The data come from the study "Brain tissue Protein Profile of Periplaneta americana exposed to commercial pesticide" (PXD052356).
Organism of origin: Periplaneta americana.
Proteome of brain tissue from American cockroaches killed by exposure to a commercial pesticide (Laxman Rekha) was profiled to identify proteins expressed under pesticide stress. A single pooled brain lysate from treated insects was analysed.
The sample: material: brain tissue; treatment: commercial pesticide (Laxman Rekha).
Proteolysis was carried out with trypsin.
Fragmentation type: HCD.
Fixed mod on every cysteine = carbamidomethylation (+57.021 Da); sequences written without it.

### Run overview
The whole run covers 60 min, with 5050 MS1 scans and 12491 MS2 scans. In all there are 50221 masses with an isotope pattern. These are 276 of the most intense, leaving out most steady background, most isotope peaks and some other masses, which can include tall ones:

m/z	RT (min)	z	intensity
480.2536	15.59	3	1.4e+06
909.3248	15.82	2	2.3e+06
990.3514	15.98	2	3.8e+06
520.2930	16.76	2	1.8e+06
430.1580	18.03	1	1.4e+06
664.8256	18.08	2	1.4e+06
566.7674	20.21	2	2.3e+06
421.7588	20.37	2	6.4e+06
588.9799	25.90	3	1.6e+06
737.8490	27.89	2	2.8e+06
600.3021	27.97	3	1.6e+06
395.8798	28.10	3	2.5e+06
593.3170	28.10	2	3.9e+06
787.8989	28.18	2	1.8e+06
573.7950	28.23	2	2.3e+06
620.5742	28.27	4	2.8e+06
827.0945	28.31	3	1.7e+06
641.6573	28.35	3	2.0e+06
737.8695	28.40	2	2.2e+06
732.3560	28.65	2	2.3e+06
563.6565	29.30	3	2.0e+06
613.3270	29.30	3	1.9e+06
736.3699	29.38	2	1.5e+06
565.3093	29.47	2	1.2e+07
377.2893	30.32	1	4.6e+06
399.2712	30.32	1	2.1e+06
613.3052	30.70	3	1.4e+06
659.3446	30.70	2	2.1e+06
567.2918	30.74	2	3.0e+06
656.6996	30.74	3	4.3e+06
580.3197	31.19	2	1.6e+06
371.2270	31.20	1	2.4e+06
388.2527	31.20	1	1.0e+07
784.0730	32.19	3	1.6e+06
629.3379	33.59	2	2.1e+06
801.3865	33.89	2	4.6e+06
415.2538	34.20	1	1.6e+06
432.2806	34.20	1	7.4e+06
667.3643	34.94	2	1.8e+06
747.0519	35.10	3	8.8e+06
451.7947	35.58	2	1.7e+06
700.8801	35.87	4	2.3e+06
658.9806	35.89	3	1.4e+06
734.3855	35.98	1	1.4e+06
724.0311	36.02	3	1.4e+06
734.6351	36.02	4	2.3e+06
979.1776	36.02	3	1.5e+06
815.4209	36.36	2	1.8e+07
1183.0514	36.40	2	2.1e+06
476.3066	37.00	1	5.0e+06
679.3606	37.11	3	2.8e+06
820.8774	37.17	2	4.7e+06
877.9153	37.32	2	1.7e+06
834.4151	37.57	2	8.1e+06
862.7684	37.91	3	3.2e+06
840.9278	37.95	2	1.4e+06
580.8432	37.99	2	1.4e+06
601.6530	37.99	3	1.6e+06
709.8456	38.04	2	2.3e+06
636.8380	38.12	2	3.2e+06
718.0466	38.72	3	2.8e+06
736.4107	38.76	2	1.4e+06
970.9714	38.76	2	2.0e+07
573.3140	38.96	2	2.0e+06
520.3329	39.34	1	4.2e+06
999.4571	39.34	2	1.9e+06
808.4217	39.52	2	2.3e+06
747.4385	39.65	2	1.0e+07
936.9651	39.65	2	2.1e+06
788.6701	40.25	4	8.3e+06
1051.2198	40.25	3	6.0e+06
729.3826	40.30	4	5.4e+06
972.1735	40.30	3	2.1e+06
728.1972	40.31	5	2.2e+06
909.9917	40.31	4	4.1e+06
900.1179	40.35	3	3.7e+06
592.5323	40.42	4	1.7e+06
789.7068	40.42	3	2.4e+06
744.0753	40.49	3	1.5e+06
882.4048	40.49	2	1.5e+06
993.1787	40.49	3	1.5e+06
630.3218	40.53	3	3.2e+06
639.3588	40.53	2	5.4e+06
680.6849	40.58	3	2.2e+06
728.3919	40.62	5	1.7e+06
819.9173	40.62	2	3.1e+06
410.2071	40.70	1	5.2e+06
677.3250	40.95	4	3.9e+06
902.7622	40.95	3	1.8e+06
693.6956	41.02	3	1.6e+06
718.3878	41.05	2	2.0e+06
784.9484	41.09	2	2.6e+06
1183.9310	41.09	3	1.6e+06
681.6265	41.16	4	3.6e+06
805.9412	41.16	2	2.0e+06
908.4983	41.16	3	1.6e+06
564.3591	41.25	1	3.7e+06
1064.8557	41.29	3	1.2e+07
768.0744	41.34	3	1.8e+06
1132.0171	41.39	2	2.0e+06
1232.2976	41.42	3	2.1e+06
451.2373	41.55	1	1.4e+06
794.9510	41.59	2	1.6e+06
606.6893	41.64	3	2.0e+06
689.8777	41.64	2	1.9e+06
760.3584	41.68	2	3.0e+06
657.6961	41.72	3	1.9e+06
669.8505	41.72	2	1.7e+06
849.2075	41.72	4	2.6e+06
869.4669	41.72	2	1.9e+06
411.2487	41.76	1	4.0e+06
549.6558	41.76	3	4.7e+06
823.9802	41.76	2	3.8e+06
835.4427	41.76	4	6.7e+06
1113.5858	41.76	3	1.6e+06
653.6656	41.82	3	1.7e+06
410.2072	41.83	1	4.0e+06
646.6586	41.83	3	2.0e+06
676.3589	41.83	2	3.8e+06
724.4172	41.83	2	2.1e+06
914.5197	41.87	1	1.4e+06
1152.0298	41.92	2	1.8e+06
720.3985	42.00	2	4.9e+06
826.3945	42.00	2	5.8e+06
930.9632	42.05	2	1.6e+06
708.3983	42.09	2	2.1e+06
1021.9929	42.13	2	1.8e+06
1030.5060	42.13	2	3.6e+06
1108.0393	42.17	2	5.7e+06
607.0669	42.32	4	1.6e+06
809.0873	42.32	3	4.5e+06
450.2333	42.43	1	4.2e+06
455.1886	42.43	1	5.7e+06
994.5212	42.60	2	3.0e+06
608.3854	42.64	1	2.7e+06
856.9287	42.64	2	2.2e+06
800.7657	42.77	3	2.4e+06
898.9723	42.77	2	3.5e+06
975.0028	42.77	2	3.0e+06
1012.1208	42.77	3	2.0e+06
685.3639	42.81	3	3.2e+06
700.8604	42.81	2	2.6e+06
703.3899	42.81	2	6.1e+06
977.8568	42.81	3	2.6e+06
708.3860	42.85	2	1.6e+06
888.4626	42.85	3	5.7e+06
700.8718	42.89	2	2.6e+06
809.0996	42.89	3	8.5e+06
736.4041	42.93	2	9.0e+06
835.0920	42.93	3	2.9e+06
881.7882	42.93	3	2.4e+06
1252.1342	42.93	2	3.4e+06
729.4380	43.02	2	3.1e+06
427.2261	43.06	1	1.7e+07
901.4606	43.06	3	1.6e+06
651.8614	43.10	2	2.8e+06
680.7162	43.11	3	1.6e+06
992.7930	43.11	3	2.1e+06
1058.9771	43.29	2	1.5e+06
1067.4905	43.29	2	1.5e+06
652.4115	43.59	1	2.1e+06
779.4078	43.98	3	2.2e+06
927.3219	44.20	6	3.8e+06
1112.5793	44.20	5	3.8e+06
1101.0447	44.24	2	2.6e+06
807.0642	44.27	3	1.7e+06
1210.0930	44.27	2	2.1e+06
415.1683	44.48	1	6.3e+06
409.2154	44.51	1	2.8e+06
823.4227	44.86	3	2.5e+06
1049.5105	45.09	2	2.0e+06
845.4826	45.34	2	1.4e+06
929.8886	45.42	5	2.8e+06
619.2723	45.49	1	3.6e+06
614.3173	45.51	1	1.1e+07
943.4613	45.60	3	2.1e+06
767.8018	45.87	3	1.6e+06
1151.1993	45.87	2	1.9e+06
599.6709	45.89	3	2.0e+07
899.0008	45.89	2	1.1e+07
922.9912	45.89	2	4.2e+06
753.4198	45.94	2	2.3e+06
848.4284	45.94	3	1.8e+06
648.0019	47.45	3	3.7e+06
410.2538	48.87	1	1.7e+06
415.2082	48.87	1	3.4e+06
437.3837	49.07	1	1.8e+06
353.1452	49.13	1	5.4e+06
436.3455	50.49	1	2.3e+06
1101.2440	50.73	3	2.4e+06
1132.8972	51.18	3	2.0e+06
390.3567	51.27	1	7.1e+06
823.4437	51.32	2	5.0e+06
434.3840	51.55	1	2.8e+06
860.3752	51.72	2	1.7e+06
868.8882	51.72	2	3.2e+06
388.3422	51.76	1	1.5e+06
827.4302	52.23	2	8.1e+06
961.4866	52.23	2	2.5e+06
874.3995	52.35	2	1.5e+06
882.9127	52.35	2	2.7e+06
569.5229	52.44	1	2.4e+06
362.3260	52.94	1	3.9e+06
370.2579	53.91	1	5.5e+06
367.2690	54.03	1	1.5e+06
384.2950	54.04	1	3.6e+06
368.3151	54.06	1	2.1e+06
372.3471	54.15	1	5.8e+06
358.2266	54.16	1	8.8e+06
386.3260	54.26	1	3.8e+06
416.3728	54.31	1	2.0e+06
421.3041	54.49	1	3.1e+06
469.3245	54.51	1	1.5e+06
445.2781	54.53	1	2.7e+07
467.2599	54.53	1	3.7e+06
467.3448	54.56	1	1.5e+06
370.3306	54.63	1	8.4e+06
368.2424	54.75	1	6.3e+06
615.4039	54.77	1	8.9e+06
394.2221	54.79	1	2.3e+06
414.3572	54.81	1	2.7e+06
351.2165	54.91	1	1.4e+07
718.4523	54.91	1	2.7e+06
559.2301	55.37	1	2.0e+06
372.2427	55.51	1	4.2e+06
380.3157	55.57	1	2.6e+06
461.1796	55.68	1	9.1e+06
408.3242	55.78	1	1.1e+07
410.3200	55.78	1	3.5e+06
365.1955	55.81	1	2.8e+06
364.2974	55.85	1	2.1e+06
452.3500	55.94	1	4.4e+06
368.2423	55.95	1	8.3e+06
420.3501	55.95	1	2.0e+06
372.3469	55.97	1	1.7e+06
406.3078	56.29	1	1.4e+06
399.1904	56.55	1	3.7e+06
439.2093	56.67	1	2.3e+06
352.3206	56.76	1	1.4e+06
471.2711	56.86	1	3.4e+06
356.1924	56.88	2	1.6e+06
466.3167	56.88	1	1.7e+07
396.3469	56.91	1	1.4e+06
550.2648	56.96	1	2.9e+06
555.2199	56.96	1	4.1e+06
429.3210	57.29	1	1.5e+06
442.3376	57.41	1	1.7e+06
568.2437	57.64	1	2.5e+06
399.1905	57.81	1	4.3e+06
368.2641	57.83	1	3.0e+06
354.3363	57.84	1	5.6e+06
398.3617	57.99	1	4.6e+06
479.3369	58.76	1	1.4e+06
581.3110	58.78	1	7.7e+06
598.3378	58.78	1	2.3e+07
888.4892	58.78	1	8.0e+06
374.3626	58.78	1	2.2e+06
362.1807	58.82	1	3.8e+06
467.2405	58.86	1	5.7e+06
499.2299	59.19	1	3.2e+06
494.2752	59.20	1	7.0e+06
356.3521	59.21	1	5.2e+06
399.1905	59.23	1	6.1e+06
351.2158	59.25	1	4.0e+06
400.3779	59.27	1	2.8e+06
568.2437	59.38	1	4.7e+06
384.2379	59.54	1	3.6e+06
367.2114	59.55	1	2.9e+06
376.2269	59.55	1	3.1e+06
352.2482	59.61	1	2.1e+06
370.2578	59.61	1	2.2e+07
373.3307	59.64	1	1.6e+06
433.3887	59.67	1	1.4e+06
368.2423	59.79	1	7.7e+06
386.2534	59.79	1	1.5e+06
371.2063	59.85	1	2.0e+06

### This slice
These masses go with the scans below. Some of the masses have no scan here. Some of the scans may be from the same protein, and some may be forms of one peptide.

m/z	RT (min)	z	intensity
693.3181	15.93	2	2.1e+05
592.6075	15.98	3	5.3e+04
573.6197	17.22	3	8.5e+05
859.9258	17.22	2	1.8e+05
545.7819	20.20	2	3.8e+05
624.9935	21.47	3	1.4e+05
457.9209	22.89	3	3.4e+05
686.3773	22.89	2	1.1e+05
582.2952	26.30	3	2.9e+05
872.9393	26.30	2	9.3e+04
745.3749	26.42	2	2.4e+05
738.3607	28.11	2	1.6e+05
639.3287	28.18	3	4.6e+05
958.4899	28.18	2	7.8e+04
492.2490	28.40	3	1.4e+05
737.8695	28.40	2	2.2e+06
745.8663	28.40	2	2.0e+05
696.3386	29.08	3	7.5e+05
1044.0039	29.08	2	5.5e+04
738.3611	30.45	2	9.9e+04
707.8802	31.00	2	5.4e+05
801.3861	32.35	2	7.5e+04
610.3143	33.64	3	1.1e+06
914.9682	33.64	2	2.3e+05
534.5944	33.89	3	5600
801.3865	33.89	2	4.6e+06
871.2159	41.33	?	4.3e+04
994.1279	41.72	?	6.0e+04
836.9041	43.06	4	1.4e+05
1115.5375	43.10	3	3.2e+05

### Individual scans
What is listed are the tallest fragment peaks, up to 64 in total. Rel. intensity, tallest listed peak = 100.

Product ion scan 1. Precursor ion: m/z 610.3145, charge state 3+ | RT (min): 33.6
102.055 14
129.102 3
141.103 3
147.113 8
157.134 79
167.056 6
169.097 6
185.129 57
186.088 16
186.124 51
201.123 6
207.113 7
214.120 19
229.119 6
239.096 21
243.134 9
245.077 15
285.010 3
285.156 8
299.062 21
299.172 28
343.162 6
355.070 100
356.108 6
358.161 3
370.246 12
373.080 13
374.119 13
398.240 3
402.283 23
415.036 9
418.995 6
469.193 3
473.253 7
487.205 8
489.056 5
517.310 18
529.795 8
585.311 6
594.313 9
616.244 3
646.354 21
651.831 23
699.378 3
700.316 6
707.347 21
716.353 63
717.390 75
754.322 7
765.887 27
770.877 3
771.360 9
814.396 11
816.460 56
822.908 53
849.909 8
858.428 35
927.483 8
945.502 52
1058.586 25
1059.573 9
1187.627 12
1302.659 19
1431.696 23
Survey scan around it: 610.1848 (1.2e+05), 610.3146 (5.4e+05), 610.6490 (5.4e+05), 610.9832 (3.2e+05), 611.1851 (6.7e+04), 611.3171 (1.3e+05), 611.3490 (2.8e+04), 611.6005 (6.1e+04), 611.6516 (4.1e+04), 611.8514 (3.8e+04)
Proposed sequence: LANVEDELEVAEDRVK
Certainty: 99%
Ions assigned:
imm(E) 102.055
y1-H2O 129.102
y1 147.113
a2 157.134
b2 185.129
int. AN 186.088
int. NV-CO 186.124
int. VE-CO 201.123
int. NV 214.120
int. VE 229.119
int. EL 243.134
int. ED 245.077
int. ANV 285.156
b3 299.172
int. NVE 343.162
int. EDE-H2O 356.108
int. DEL 358.161
a4 370.246
int. EDE 374.119
b4 398.240
y3 402.283
y8++ 473.253
int. EDEL 487.205
y4 517.310
y9++ 529.795
y10-H2O++ 585.311
y10++ 594.313
y5 646.354
y11++ 651.831
y6-H2O 699.378
y12-H2O++ 707.347
y12++ 716.353
y6 717.390
b7-NH3 754.322
y13++ 765.887
b7 771.360
y14-NH3++ 814.396
y7 816.460
y14++ 822.908
y15-NH3++ 849.909
y15++ 858.428
y8-H2O 927.483
y8 945.502
y9 1058.586
y10 1187.627
y11 1302.659
y12 1431.696

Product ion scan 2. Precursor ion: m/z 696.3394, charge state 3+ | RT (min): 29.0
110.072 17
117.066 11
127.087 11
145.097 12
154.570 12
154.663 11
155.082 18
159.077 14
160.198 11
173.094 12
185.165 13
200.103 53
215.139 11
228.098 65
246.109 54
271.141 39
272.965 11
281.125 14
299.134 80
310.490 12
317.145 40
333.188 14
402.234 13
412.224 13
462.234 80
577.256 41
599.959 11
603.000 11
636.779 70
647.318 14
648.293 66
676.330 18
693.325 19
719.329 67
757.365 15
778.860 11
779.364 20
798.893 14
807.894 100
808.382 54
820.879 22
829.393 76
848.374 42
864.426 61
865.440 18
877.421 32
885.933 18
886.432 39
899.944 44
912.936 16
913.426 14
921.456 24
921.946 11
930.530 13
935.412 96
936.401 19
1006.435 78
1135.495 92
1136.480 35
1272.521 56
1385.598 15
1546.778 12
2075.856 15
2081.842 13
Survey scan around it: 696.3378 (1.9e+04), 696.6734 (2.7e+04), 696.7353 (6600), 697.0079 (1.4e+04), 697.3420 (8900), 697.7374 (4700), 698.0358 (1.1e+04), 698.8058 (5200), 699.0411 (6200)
Proposed sequence: SGTALTK[+43.0058]LHEASEAADEASR
Certainty: 90%
Ions assigned:
imm(H) 110.072
a2 117.066
int. TA-CO 145.097
int. TA-H2O 155.082
int. GT 159.077
int. TA 173.094
int. LT 215.139
b3-H2O 228.098
b3 246.109
b4-H2O 299.134
b4 317.145
y3 333.188
b5-H2O 412.224
y4 462.234
y5 577.256
y12++ 636.779
y6 648.293
b13-NH3++ 676.330
y13++ 693.325
y7 719.329
y14++ 778.860
y14++ isotope 779.364
y15-NH3++ 820.879
y15++ 829.393
y8 848.374
y16-NH3++ 877.421
y16++ 885.933
y17-NH3++ 912.936
b18++ 913.426
y17++ 921.456
y9 935.412
y10 1006.435
y11 1135.495
y12 1272.521

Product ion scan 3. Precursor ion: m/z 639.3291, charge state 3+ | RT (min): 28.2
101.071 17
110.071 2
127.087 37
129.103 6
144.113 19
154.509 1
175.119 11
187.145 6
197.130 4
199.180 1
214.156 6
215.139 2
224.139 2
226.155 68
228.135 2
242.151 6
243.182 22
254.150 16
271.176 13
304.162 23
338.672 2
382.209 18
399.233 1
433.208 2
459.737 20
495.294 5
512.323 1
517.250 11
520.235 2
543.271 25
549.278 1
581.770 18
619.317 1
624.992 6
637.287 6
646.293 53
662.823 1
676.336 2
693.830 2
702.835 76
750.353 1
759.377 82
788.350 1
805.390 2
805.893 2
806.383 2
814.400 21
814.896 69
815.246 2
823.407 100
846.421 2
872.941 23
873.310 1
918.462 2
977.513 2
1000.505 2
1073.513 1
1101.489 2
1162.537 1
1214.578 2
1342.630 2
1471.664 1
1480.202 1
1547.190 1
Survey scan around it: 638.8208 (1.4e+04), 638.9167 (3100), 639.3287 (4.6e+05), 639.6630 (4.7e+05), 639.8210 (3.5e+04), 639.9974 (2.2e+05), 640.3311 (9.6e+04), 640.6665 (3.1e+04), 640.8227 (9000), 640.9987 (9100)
Proposed sequence: K[+43.0058]VQLIEEDLERSEER
Certainty: 90%
Ions assigned:
imm(Q) 101.071
b2-H2O++ 127.087
a1 144.113
y1 175.119
int. QL-CO 214.156
int. VQ 228.135
int. QL 242.151
a2 243.182
b2-NH3 254.150
b2 271.176
y2 304.162
y5++ 338.672
b3-NH3 382.209
b3 399.233
y3 433.208
y7++ 459.737
b4-NH3 495.294
b4 512.323
y8++ 517.250
y4 520.235
y9++ 581.770
y10-H2O++ 637.287
y10++ 646.293
y5 676.336
y11-H2O++ 693.830
y11++ 702.835
y12++ 759.377
y6-NH3 788.350
y6 805.390
y13-H2O++ 814.400
y13-NH3++ 814.896
y13++ 823.407
y14++ 872.941
y7 918.462
y9 1162.537

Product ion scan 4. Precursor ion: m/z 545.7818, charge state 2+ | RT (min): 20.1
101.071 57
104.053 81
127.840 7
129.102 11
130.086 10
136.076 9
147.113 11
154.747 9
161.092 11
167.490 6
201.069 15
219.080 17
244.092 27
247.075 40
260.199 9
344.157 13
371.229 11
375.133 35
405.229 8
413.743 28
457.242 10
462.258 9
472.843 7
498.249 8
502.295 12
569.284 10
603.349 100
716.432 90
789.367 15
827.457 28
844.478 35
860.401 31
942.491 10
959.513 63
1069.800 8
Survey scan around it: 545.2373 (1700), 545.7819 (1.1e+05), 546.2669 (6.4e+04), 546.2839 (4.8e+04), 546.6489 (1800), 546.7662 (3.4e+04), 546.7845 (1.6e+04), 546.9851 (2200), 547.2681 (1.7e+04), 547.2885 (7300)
Proposed sequence: MDQLTNQLK
Certainty: 99%
Ions assigned:
imm(Q) 101.071
imm(M) 104.053
y1-H2O 129.102
y1-NH3 130.086
y1 147.113
a2 219.080
int. DQ 244.092
b2 247.075
y2 260.199
int. TNQ 344.157
y3-NH3 371.229
b3 375.133
y7-H2O++ 413.743
int. QLTN 457.242
y4 502.295
y5 603.349
y6 716.432
y7-NH3 827.457
y7 844.478
y8-NH3 942.491
y8 959.513

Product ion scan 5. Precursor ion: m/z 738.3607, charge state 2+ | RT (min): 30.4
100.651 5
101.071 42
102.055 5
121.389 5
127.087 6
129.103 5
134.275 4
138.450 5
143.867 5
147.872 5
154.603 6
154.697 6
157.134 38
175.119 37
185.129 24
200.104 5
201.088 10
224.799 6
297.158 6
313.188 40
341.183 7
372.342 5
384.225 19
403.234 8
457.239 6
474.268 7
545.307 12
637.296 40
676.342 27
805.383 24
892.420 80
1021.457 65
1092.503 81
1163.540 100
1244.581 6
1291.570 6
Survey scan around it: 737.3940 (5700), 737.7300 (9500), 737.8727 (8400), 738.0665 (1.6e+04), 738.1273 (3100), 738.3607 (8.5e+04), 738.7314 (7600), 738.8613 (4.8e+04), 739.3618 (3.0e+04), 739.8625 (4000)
Proposed sequence: ALQAAESEMAALN[+0.9840]R
Certainty: 98%
Ions assigned:
imm(Q) 101.071
imm(E) 102.055
a2 157.134
y1 175.119
b2 185.129
int. QA 200.104
int. AE 201.088
b3 313.188
b4 384.225
y3 403.234
y4-NH3 457.239
y4 474.268
y5 545.307
y12-H2O++ 637.296
y6 676.342
y7 805.383
y8 892.420
y9 1021.457
y10 1092.503
y11 1163.540

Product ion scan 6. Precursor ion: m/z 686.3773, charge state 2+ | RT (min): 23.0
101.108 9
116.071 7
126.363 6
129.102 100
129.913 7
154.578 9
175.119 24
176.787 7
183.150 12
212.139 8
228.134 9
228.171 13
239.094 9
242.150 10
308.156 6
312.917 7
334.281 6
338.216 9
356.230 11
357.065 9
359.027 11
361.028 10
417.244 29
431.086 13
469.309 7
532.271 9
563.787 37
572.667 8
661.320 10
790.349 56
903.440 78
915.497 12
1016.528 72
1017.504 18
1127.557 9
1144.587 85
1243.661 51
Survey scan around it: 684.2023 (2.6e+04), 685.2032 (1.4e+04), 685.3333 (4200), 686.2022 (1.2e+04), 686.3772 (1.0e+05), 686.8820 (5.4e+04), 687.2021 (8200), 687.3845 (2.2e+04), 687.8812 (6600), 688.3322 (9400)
Proposed sequence: KVQLIEEDLER
Certainty: 99%
Ions assigned:
a1 101.108
y1 175.119
int. VQ 228.134
b2 228.171
int. QL 242.150
b3-H2O 338.216
b3 356.230
y3 417.244
b4 469.309
y4 532.271
y9-H2O++ 563.787
y5 661.320
y6 790.349
y7 903.440
y8 1016.528
y9-NH3 1127.557
y9 1144.587
y10 1243.661

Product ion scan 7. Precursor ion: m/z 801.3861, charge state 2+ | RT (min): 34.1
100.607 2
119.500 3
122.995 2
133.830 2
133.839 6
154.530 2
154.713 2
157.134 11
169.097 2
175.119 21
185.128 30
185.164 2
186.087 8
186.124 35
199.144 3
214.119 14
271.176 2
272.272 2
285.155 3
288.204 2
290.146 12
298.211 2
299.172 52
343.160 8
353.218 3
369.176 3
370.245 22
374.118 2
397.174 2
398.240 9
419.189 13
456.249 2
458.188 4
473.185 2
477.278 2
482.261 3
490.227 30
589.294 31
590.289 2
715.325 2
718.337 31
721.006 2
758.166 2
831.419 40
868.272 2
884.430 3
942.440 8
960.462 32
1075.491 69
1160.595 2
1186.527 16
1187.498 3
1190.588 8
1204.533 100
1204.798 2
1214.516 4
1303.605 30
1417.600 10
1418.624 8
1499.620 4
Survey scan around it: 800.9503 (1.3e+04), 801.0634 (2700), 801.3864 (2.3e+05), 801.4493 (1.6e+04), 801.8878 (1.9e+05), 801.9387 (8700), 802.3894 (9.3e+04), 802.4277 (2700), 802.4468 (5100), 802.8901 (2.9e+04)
Relative to scan 1, the neutral mass is about 227.16 Da lighter. Recurring here: scan 1's b2, b3 and b4. Moved by the same mass: that scan's y3 to 175.119 (y1 here), y4 to 290.146 (y2 here), y5 to 419.189 (y3 here), y6 to 490.227 (y4 here), y7 to 589.294 (y5 here).
Proposed sequence: LANVEDELEVAEDR
Certainty: 99%
Ions assigned:
a2 157.134
y1 175.119
b2 185.128
int. AN 186.087
int. NV-CO 186.124
int. NV 214.119
a3 271.176
int. ANV 285.155
y2 290.146
b3 299.172
int. NVE 343.160
a4 370.245
int. EDE 374.118
b4 398.240
y3 419.189
int. NVED 458.188
int. VEDE 473.185
y4 490.227
y5 589.294
y6 718.337
y7 831.419
b8 884.430
y8 960.462
y9 1075.491
y10-H2O 1186.527
y10-NH3 1187.498
y10 1204.533
y11 1303.605

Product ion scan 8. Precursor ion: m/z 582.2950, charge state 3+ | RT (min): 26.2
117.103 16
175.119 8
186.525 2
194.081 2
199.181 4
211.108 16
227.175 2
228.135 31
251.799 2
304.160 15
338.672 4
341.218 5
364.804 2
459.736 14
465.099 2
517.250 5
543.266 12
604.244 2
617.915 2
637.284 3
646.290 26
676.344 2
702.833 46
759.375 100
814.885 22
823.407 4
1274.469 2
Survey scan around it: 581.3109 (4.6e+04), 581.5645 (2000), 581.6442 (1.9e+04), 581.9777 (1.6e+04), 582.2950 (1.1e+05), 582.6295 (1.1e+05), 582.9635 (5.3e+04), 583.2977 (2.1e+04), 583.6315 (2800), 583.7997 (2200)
Against scan 3, the neutral mass is about 171.10 Da lighter. Shared peaks include that scan's y5, y5++, y7++, y8++, y10++, y11++, y12++ and y13++. Shifted by that mass: scan 3's b3 to 228.135 (b2 here), b4 to 341.218 (b3 here).
Proposed sequence: VQLIEEDLERSEER
Certainty: 99%
Ions assigned:
y1 175.119
int. LI-CO 199.181
b2-NH3 211.108
int. LI 227.175
b2 228.135
y2 304.160
y5++ 338.672
b3 341.218
y7++ 459.736
y8++ 517.250
y10-H2O++ 637.284
y10++ 646.290
y5 676.344
y11++ 702.833
y12++ 759.375
y13-NH3++ 814.885
y13++ 823.407

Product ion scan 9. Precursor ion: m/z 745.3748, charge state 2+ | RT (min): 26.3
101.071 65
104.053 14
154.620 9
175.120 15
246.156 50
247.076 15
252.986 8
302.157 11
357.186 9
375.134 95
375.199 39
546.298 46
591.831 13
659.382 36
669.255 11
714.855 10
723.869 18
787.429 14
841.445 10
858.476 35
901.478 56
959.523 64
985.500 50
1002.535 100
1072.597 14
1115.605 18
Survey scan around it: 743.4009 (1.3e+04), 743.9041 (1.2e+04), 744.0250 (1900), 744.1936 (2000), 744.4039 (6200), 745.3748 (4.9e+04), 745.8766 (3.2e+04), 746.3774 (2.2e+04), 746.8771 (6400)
Compared with scan 4, this peptide measures about 399.19 Da heavier. Shared peaks include scan 4's b2 and b3. Moved by the same mass: scan 4's y1 to 546.298 (y4 here), y2 to 659.382 (y5 here), y4 to 901.478 (y7 here), y5 to 1002.535 (y8 here), y6 to 1115.605 (y9 here).
Proposed sequence: MDQLTNQLK[+43.0058]EAR
Certainty: 90%
Ions assigned:
imm(Q) 101.071
imm(M) 104.053
y1 175.120
y2 246.156
b2 247.076
y3-H2O 357.186
b3 375.134
y3 375.199
y4 546.298
y5 659.382
y6 787.429
y7 901.478
y8-NH3 985.500
y8 1002.535
y9 1115.605

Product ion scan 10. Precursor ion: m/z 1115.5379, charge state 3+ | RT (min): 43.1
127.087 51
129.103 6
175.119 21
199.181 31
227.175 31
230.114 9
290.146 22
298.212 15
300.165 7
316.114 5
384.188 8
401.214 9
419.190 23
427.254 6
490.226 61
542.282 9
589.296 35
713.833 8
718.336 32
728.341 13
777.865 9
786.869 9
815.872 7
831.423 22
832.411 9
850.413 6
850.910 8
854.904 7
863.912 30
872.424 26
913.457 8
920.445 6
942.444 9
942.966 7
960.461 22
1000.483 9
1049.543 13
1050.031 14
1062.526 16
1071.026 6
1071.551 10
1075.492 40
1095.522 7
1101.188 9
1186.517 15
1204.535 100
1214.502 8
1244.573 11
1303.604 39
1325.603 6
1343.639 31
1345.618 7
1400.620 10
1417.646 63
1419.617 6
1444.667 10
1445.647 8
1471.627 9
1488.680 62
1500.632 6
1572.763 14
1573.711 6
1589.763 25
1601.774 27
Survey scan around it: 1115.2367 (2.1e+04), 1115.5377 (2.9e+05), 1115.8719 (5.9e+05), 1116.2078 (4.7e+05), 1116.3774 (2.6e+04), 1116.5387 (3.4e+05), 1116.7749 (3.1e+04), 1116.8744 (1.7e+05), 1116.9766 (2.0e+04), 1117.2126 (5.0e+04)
Against scan 7, the neutral mass is about 1742.83 Da heavier. The peaks in common include that scan's y4, y5, y6, y7, y8, y9, y10 and y11.
Proposed sequence: LLAEDADGKSDEVTQK[+43.0058]LANVEDELEVAEDR
Certainty: 90%
Ions assigned:
y1 175.119
a2 199.181
b2 227.175
int. TQ 230.114
y2 290.146
b3 298.212
int. QK[+43.0058] 300.165
int. AED 316.114
int. TQK[+43.0058] 401.214
y3 419.190
b4 427.254
y4 490.226
b5 542.282
y5 589.296
b14-H2O++ 713.833
y6 718.336
b7 728.341
b15-H2O++ 777.865
b15++ 786.869
y7 831.423
b16-NH3++ 863.912
b16++ 872.424
b9 913.457
b17-NH3++ 920.445
y8-H2O 942.444
y8 960.461
b10 1000.483
b20-NH3++ 1062.526
b20++ 1071.026
y9 1075.492
y10-H2O 1186.517
y10 1204.535
b12 1244.573
y11 1303.604
b13 1343.639
y12-NH3 1400.620
y12 1417.646
b14 1444.667
y13 1488.680
y14 1601.774

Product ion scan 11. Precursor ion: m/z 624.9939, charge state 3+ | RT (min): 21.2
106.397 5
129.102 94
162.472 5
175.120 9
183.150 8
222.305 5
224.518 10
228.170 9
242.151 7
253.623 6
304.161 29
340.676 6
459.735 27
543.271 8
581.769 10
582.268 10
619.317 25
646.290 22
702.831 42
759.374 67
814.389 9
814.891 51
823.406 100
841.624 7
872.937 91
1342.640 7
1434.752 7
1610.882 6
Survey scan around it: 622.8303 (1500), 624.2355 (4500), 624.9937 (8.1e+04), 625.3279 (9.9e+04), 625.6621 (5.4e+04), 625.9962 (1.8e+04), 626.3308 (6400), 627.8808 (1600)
Relative to scan 3, this peptide measures about 43.01 Da lighter. The peaks in common include scan 3's y2, y7++, y9++, y10++, y11++, y12++, y13++ and y14++. Moved by the same mass: that scan's b2 to 228.170.
Proposed sequence: KVQLIEEDLERSEER
Certainty: 99%
Ions assigned:
y1 175.120
b2 228.170
int. QL 242.151
y2 304.161
y7++ 459.735
y9++ 581.769
y9++ isotope 582.268
precursor-NH3+++ 619.317
y10++ 646.290
y11++ 702.831
y12++ 759.374
y13-NH3++ 814.891
y13++ 823.406
y14++ 872.937

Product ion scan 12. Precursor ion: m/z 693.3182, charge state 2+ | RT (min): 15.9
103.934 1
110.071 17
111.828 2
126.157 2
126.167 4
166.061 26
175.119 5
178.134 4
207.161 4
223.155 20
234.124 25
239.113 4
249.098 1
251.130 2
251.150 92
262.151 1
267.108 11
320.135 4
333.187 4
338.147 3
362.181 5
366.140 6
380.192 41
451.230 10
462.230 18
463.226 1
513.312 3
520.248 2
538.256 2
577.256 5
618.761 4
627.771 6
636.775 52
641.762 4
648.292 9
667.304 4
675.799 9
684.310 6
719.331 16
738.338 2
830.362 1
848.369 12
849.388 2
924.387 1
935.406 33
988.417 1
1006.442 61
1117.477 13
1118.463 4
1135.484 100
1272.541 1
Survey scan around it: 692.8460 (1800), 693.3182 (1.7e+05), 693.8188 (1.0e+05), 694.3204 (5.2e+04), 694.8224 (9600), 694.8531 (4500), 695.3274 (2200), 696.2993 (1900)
Against scan 2, the neutral mass is about 701.37 Da lighter. Recurring here: scan 2's y6, y7, y8, y9, y10, y11, y12 and y12++.
Proposed sequence: LHEASEAADEASR
Certainty: 99%
Ions assigned:
imm(H) 110.071
y1 175.119
a2 223.155
int. HE-CO 239.113
int. HE-H2O 249.098
b2 251.150
y2 262.151
int. HE 267.108
int. HEA-H2O 320.135
y3 333.187
int. HEA 338.147
b3-H2O 362.181
b3 380.192
b4 451.230
y4 462.230
b5-H2O 520.248
b5 538.256
y5 577.256
y12-H2O++ 627.771
y12++ 636.775
y6 648.292
b6 667.304
precursor-H2O++ 684.310
y7 719.331
b7 738.338
y8-H2O 830.362
y8 848.369
y9 935.406
y10 1006.442
y11-H2O 1117.477
y11-NH3 1118.463
y11 1135.484
y12 1272.541

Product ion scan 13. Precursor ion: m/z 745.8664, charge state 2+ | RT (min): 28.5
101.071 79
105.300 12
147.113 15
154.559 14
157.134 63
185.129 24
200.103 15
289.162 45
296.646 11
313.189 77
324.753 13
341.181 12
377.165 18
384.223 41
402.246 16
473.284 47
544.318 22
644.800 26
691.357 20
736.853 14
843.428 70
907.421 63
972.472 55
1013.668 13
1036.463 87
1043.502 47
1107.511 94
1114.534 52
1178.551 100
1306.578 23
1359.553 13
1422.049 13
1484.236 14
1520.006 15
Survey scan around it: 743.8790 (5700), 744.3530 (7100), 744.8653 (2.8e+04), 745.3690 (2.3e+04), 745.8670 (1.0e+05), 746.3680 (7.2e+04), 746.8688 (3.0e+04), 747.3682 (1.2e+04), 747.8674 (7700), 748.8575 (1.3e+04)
Compared with scan 5, the neutral mass is about 15.01 Da heavier. The peaks in common include scan 5's b2, b3 and b4. Moved by the same mass: scan 5's y6 to 691.357, y8 to 907.421, y9 to 1036.463, y10 to 1107.511, y11 to 1178.551.
Proposed sequence: ALQAAESEM[+15.9949]AALNR
Certainty: 99%
Ions assigned:
imm(Q) 101.071
a2 157.134
b2 185.129
int. QA 200.103
y2 289.162
b3 313.189
b4 384.223
y3 402.246
y4 473.284
y5 544.318
y12-H2O++ 644.800
y6 691.357
precursor-H2O++ 736.853
y8-CH4SO 843.428
y8 907.421
y9-CH4SO 972.472
y9 1036.463
y10 1107.511
y11 1178.551

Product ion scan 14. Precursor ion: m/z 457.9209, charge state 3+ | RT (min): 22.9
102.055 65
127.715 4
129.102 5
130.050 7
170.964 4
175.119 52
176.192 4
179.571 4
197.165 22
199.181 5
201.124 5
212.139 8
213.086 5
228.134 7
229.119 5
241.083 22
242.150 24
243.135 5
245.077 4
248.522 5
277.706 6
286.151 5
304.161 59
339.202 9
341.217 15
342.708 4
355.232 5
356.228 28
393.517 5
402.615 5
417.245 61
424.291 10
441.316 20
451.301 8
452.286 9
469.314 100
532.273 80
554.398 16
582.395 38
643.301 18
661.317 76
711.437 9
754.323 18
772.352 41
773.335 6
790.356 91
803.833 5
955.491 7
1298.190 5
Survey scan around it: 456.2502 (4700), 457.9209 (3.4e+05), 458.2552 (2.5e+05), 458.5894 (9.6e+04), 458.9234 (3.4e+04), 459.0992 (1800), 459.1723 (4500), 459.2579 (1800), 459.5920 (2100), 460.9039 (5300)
The same neutral mass as scan 6, in a different charge state and at about the same time. Shared peaks include that scan's b3, b4, y1, y3, y4, y5 and y6.
Proposed sequence: KVQLIEEDLER
Certainty: 99%
Ions assigned:
imm(E) 102.055
y1 175.119
int. DL-CO 201.124
int. VQ 228.134
int. DL 229.119
int. QL 242.150
int. IE 243.135
int. ED 245.077
y2-H2O 286.151
y2 304.161
b3-NH3 339.202
int. VQL 341.217
int. QLI 355.232
b3 356.228
y3 417.245
a4 441.316
b4-H2O 451.301
b4-NH3 452.286
b4 469.314
y4 532.273
a5 554.398
b5 582.395
y5-H2O 643.301
y5 661.317
b6 711.437
y6-H2O 772.352
y6-NH3 773.335
y6 790.356

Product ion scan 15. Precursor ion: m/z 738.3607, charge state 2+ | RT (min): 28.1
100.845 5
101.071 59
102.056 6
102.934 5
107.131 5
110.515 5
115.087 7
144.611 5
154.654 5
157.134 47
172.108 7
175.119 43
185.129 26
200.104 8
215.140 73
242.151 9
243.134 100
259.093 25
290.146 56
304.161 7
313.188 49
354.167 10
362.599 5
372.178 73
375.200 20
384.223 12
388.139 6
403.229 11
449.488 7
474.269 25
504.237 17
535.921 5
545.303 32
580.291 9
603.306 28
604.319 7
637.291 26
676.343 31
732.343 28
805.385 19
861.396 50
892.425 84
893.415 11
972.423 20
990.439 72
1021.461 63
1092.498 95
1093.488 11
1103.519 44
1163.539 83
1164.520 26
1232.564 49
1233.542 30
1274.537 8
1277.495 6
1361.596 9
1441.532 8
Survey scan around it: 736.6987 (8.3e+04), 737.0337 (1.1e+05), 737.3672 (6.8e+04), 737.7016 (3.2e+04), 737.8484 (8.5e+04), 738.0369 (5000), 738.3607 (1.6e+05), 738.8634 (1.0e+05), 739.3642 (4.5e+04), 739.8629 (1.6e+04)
The same precursor as scan 5, but 2 min earlier. Shared peaks include scan 5's y4, y5, y6, y7, y8, y9, y10 and y11.
Proposed sequence: ALQAAESEMAALN[+0.9840]R
Certainty: 99%
Ions assigned:
imm(Q) 101.071
imm(E) 102.056
a2 157.134
int. QA-CO 172.108
y1 175.119
b2 185.129
int. QA 200.104
int. LQ 242.151
y2 290.146
b3 313.188
b4 384.223
y3 403.229
y4 474.269
y5 545.303
y12-H2O++ 637.291
y6 676.343
y7 805.385
y8 892.425
y9 1021.461
y10 1092.498
y11 1163.539

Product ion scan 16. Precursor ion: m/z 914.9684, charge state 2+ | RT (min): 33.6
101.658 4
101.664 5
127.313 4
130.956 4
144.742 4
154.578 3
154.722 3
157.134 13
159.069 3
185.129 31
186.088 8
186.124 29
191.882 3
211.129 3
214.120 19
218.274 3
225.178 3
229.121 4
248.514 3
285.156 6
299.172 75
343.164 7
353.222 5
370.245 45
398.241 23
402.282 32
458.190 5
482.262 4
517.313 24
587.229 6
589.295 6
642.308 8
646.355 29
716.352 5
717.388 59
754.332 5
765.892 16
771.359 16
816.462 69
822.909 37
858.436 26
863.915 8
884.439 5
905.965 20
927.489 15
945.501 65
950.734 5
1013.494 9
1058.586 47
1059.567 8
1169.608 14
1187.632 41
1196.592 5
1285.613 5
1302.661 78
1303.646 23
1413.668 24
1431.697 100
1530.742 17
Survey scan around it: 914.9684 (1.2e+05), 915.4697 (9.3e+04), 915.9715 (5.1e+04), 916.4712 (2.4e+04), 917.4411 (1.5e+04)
The same neutral mass as scan 1, in a different charge state and at about the same time. Recurring here: scan 1's y9, y10, y11, y12, y12++, y13++, y14++ and y15++.
Proposed sequence: LANVEDELEVAEDRVK
Certainty: 99%
Ions assigned:
a2 157.134
b2 185.129
int. AN 186.088
int. NV-CO 186.124
int. NV 214.120
int. VE 229.121
int. ANV 285.156
b3 299.172
int. NVE 343.164
a4 370.245
b4 398.241
y3 402.282
int. NVED 458.190
y4 517.313
b6 642.308
y5 646.355
y12++ 716.352
y6 717.388
b7-NH3 754.332
y13++ 765.892
b7 771.359
y7 816.462
y14++ 822.909
y15++ 858.436
b8 884.439
precursor-H2O++ 905.965
y8-H2O 927.489
y8 945.501
b9 1013.494
y9 1058.586
y10-H2O 1169.608
y10 1187.632
y11-NH3 1285.613
y11 1302.661
y12-H2O 1413.668
y12 1431.697

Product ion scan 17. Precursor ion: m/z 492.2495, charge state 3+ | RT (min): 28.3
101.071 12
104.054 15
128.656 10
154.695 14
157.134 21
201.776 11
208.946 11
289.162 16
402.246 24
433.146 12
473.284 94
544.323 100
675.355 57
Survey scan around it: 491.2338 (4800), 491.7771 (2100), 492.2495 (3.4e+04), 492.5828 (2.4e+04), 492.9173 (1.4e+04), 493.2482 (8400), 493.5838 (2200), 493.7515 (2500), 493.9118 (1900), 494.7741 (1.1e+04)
Compared with scan 5, the neutral mass is about 0.98 Da lighter. Shifted by that mass: scan 5's y3 to 402.246, y4 to 473.284, y5 to 544.323, y6 to 675.355.
Proposed sequence: ALQAAESEMAALNR
Certainty: 90%
Ions assigned:
imm(Q) 101.071
imm(M) 104.054
a2 157.134
y2 289.162
y3 402.246
y4 473.284
y5 544.323
y6 675.355

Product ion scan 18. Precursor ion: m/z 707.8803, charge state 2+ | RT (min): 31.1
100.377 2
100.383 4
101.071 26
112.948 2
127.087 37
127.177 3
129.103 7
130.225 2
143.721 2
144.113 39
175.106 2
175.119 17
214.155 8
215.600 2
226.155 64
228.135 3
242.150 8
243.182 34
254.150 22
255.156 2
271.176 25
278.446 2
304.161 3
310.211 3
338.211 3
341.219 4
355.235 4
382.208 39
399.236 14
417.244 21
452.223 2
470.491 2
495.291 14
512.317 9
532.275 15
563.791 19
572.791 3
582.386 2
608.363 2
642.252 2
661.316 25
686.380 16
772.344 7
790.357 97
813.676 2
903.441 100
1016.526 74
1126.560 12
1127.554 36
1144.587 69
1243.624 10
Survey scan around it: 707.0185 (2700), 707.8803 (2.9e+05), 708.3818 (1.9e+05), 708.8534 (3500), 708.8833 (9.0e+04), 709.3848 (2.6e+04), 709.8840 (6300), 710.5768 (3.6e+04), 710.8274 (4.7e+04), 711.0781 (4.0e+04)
Against scan 14, the neutral mass is about 43.01 Da heavier. The peaks in common include scan 14's y1, y2, y3, y4, y5 and y6. Moved by the same mass: that scan's b3 to 399.236, b4 to 512.317.
Proposed sequence: K[+43.0058]VQLIEEDLER
Certainty: 90%
Ions assigned:
imm(Q) 101.071
a1 144.113
y1 175.119
int. QL-CO 214.155
int. VQ 228.135
int. QL 242.150
a2 243.182
b2-NH3 254.150
b2 271.176
y2 304.161
int. VQL 341.219
int. QLI 355.235
b3-NH3 382.208
b3 399.236
y3 417.244
y7++ 452.223
b4-NH3 495.291
b4 512.317
y4 532.275
y9-H2O++ 563.791
y9++ 572.791
y5 661.316
y6-H2O 772.344
y6 790.357
y7 903.441
y8 1016.526
y9-H2O 1126.560
y9-NH3 1127.554
y9 1144.587

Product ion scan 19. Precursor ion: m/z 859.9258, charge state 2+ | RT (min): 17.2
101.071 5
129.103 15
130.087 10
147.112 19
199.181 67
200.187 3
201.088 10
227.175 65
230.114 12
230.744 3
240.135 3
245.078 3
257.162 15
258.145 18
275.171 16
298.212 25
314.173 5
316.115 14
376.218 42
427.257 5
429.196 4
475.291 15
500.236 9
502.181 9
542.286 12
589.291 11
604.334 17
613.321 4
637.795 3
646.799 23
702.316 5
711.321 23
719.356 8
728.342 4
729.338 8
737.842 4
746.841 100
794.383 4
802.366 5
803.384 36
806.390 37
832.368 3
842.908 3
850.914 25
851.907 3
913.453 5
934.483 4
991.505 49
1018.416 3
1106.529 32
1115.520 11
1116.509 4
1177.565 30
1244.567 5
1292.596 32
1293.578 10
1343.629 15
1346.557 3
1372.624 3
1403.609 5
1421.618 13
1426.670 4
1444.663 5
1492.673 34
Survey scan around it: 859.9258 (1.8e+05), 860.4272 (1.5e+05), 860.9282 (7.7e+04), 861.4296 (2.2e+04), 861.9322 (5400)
Against scan 10, this peptide measures about 1625.75 Da lighter. Recurring here: that scan's b3, b4, b5, b7, b9, b12, b13 and b14.
Proposed sequence: LLAEDADGKSDEVTQK
Certainty: 99%
Ions assigned:
imm(Q) 101.071
y1-H2O 129.103
y1-NH3 130.087
y1 147.112
a2 199.181
int. AE 201.088
b2 227.175
int. TQ 230.114
int. ED 245.078
y2-H2O 257.162
y2-NH3 258.145
y2 275.171
b3 298.212
int. LAE 314.173
int. AED 316.115
y3 376.218
b4 427.257
int. LAED 429.196
y4 475.291
b5 542.286
y11++ 589.291
y5 604.334
b6 613.321
y12-H2O++ 637.795
y12++ 646.799
y13-H2O++ 702.316
y13++ 711.321
y6 719.356
b7 728.342
y14-H2O++ 737.842
y14++ 746.841
y15-H2O++ 794.383
y15++ 803.384
y7 806.390
precursor-H2O++ 850.914
b9 913.453
y8 934.483
y9 991.505
y10 1106.529
b11 1115.520
y11 1177.565
b12 1244.567
y12 1292.596
b13 1343.629
b14-H2O 1426.670
b14 1444.663
y14 1492.673

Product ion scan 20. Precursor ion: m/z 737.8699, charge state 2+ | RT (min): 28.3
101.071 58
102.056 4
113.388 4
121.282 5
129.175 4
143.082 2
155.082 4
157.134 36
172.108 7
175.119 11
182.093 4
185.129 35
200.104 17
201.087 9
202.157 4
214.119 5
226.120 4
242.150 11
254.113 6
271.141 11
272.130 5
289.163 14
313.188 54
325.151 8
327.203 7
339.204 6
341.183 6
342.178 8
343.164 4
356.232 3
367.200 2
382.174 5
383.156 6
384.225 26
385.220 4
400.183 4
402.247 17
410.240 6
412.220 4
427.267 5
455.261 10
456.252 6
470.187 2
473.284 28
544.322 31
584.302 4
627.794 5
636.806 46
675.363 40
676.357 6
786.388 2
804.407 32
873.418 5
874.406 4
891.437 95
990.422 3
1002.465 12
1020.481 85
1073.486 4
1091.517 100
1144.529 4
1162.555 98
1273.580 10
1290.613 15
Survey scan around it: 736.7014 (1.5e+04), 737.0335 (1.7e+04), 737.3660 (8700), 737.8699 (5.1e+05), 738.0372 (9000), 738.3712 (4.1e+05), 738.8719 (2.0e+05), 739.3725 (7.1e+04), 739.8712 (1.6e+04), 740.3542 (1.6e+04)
Same neutral mass as scan 17, at another charge and at about the same time. Shared peaks include scan 17's y2, y3, y4, y5 and y6.
Proposed sequence: ALQAAESEMAALNR
Certainty: 99%
Ions assigned:
imm(Q) 101.071
imm(E) 102.056
int. AA 143.082
a2 157.134
int. QA-CO 172.108
y1 175.119
b2 185.129
int. QA 200.104
int. AE 201.087
int. LQ 242.150
int. QAA 271.141
y2 289.163
b3 313.188
a4 356.232
b4-NH3 367.200
b4 384.225
y3-NH3 385.220
int. QAAE 400.183
y3 402.247
a5 427.267
b5 455.261
y4 473.284
y5 544.322
b6 584.302
y12-H2O++ 636.806
y6 675.363
y7-H2O 786.388
y7 804.407
y8-NH3 874.406
y8 891.437
b10 1002.465
y9 1020.481
b11 1073.486
y10 1091.517
y11 1162.555
y12-NH3 1273.580
y12 1290.613

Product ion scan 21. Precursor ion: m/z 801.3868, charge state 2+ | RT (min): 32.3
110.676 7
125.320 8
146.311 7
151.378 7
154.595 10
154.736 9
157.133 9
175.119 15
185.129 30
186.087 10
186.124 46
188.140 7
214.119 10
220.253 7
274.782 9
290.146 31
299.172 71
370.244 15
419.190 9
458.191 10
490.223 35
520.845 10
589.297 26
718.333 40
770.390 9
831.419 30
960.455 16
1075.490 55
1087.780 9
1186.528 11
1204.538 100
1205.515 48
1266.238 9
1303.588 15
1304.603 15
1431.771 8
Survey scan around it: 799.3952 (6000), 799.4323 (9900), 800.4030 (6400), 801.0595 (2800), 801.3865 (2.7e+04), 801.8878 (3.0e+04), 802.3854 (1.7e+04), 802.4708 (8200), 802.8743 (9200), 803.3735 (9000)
Same precursor as scan 7, but 2 min earlier. Shared peaks include scan 7's y4, y5, y6, y7, y8, y9, y10 and y11.
Proposed sequence: LANVEDELEVAEDR
Certainty: 99%
Ions assigned:
a2 157.133
y1 175.119
b2 185.129
int. AN 186.087
int. NV-CO 186.124
int. NV 214.119
y2 290.146
b3 299.172
y3 419.190
int. NVED 458.191
y4 490.223
y5 589.297
y6 718.333
y7 831.419
y8 960.455
y9 1075.490
y10-H2O 1186.528
y10 1204.538
y11 1303.588

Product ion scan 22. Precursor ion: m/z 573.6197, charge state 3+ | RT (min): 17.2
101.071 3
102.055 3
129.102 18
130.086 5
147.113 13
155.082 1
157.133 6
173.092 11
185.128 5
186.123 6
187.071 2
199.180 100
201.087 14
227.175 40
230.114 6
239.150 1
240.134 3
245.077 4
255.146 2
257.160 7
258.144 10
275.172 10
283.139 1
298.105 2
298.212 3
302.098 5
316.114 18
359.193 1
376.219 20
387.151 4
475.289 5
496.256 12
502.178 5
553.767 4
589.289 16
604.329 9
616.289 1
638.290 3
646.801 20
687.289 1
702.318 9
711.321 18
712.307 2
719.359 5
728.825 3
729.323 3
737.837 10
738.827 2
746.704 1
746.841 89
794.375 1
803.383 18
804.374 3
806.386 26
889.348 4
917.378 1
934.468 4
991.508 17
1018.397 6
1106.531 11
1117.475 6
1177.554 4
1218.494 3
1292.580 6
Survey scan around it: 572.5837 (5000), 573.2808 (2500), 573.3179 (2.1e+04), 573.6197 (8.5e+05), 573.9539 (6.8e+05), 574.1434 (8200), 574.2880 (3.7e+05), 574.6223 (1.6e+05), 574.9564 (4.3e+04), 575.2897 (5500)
Same neutral mass as scan 19, in a different charge state and at about the same time. The peaks in common include scan 19's y7, y9, y10, y11++, y12++, y13++, y14++ and y15++.
Proposed sequence: LLAEDADGKSDEVTQK
Certainty: 99%
Ions assigned:
imm(Q) 101.071
imm(E) 102.055
y1-H2O 129.102
y1-NH3 130.086
y1 147.113
int. LA-CO 157.133
int. AE-CO 173.092
int. LA 185.128
int. GK 186.123
int. DA 187.071
a2 199.180
int. AE 201.087
b2 227.175
int. TQ 230.114
int. ED 245.077
y2-H2O 257.160
y2-NH3 258.144
y2 275.172
int. AED-H2O 298.105
b3 298.212
int. DAD 302.098
int. AED 316.114
y3-NH3 359.193
y3 376.219
int. AEDA 387.151
y4 475.289
y9++ 496.256
y10++ 553.767
y11++ 589.289
y5 604.329
y12-NH3++ 638.290
y12++ 646.801
y13++ 711.321
y6 719.359
y14-H2O++ 737.837
y14++ 746.841
y15-H2O++ 794.375
y15++ 803.383
y7 806.386
y9 991.508
y10 1106.531

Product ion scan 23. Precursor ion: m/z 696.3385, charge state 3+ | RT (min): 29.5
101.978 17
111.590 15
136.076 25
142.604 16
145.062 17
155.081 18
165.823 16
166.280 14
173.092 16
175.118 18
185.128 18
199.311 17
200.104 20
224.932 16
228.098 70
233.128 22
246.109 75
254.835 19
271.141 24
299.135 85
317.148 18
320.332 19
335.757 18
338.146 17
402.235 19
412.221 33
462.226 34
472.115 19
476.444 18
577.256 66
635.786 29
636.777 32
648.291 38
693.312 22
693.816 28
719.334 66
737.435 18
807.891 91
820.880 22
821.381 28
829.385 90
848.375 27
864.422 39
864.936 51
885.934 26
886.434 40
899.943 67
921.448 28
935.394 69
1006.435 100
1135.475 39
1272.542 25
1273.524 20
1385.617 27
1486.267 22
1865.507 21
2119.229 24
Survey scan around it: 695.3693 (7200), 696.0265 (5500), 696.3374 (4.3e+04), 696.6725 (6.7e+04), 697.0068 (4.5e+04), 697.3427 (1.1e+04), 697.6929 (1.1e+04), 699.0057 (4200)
Same precursor as scan 2 and at about the same time. Shared peaks include scan 2's y10, y11, y12, y12++, y13++, y15++, y16++ and y17++.
Proposed sequence: SGTALTK[+43.0058]LHEASEAADEASR
Certainty: 90%
Ions assigned:
b2 145.062
int. TA-H2O 155.081
int. TA 173.092
y1 175.118
int. AL 185.128
b3-H2O 228.098
b3 246.109
b4-H2O 299.135
b4 317.148
int. HEA 338.146
b5-H2O 412.221
y4 462.226
y5 577.256
y12++ 636.777
y6 648.291
y13++ 693.312
y13++ isotope 693.816
y7 719.334
y15-NH3++ 820.880
y15-NH3++ isotope 821.381
y15++ 829.385
y8 848.375
y16++ 885.934
y16++ isotope 886.434
y17++ 921.448
y9 935.394
y10 1006.435
y11 1135.475
y12 1272.542
y13 1385.617

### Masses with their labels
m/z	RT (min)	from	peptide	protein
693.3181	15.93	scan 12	LHEASEAADEASR	Per a 7.02 allergen (A0A2P0XIF1)
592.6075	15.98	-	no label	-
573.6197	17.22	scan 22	LLAEDADGKSDEVTQK	Per a 7.02 allergen (A0A2P0XIF1)
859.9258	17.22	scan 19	LLAEDADGKSDEVTQK	Per a 7.02 allergen (A0A2P0XIF1)
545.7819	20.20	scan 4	MDQLTNQLK	Per a 7.02 allergen (A0A2P0XIF1)
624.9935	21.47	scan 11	KVQLIEEDLERSEER	Per a 7.02 allergen (A0A2P0XIF1)
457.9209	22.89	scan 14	KVQLIEEDLER	Per a 7.02 allergen (A0A2P0XIF1)
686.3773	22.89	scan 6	KVQLIEEDLER	Per a 7.02 allergen (A0A2P0XIF1)
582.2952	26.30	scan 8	VQLIEEDLERSEER	Per a 7.02 allergen (A0A2P0XIF1)
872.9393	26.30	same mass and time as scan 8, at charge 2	VQLIEEDLERSEER	Per a 7.02 allergen (A0A2P0XIF1)
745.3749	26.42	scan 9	MDQLTNQLK[+43.0058]EAR	Per a 7.02 allergen (A0A2P0XIF1)
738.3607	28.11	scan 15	ALQAAESEMAALN[+0.9840]R	Per a 7.02 allergen (A0A2P0XIF1)
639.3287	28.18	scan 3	K[+43.0058]VQLIEEDLERSEER	Per a 7.02 allergen (A0A2P0XIF1)
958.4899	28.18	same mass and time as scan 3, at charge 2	K[+43.0058]VQLIEEDLERSEER	Per a 7.02 allergen (A0A2P0XIF1)
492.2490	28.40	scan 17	ALQAAESEMAALNR	Per a 7.02 allergen (A0A2P0XIF1)
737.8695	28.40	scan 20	ALQAAESEMAALNR	Per a 7.02 allergen (A0A2P0XIF1)
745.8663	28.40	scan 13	ALQAAESEM[+15.9949]AALNR	Per a 7.02 allergen (A0A2P0XIF1)
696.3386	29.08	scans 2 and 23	SGTALTK[+43.0058]LHEASEAADEASR	Per a 7.02 allergen (A0A2P0XIF1)
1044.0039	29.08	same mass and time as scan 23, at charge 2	SGTALTK[+43.0058]LHEASEAADEASR	Per a 7.02 allergen (A0A2P0XIF1)
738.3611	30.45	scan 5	ALQAAESEMAALN[+0.9840]R	Per a 7.02 allergen (A0A2P0XIF1)
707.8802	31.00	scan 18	K[+43.0058]VQLIEEDLER	Per a 7.02 allergen (A0A2P0XIF1)
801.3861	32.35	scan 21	LANVEDELEVAEDR	Per a 7.02 allergen (A0A2P0XIF1)
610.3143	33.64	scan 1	LANVEDELEVAEDRVK	Per a 7.02 allergen (A0A2P0XIF1)
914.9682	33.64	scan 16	LANVEDELEVAEDRVK	Per a 7.02 allergen (A0A2P0XIF1)
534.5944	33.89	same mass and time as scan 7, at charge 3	LANVEDELEVAEDR	Per a 7.02 allergen (A0A2P0XIF1)
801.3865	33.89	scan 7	LANVEDELEVAEDR	Per a 7.02 allergen (A0A2P0XIF1)
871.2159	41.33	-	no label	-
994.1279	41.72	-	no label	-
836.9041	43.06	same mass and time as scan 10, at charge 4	LLAEDADGKSDEVTQK[+43.0058]LANVEDELEVAEDR	Per a 7.02 allergen (A0A2P0XIF1)
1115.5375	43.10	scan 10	LLAEDADGKSDEVTQK[+43.0058]LANVEDELEVAEDR	Per a 7.02 allergen (A0A2P0XIF1)

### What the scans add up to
- Scans 1, 2, 3, 4, 5, 6, 7, 8, 9, 10, 11, 12, 13, 14, 15, 16, 17, 18, 19, 20, 21, 22 and 23: 12 peptides of Per a 7.02 allergen (A0A2P0XIF1). These scans cover residues 77-125 and 141-184 of its 284 residues.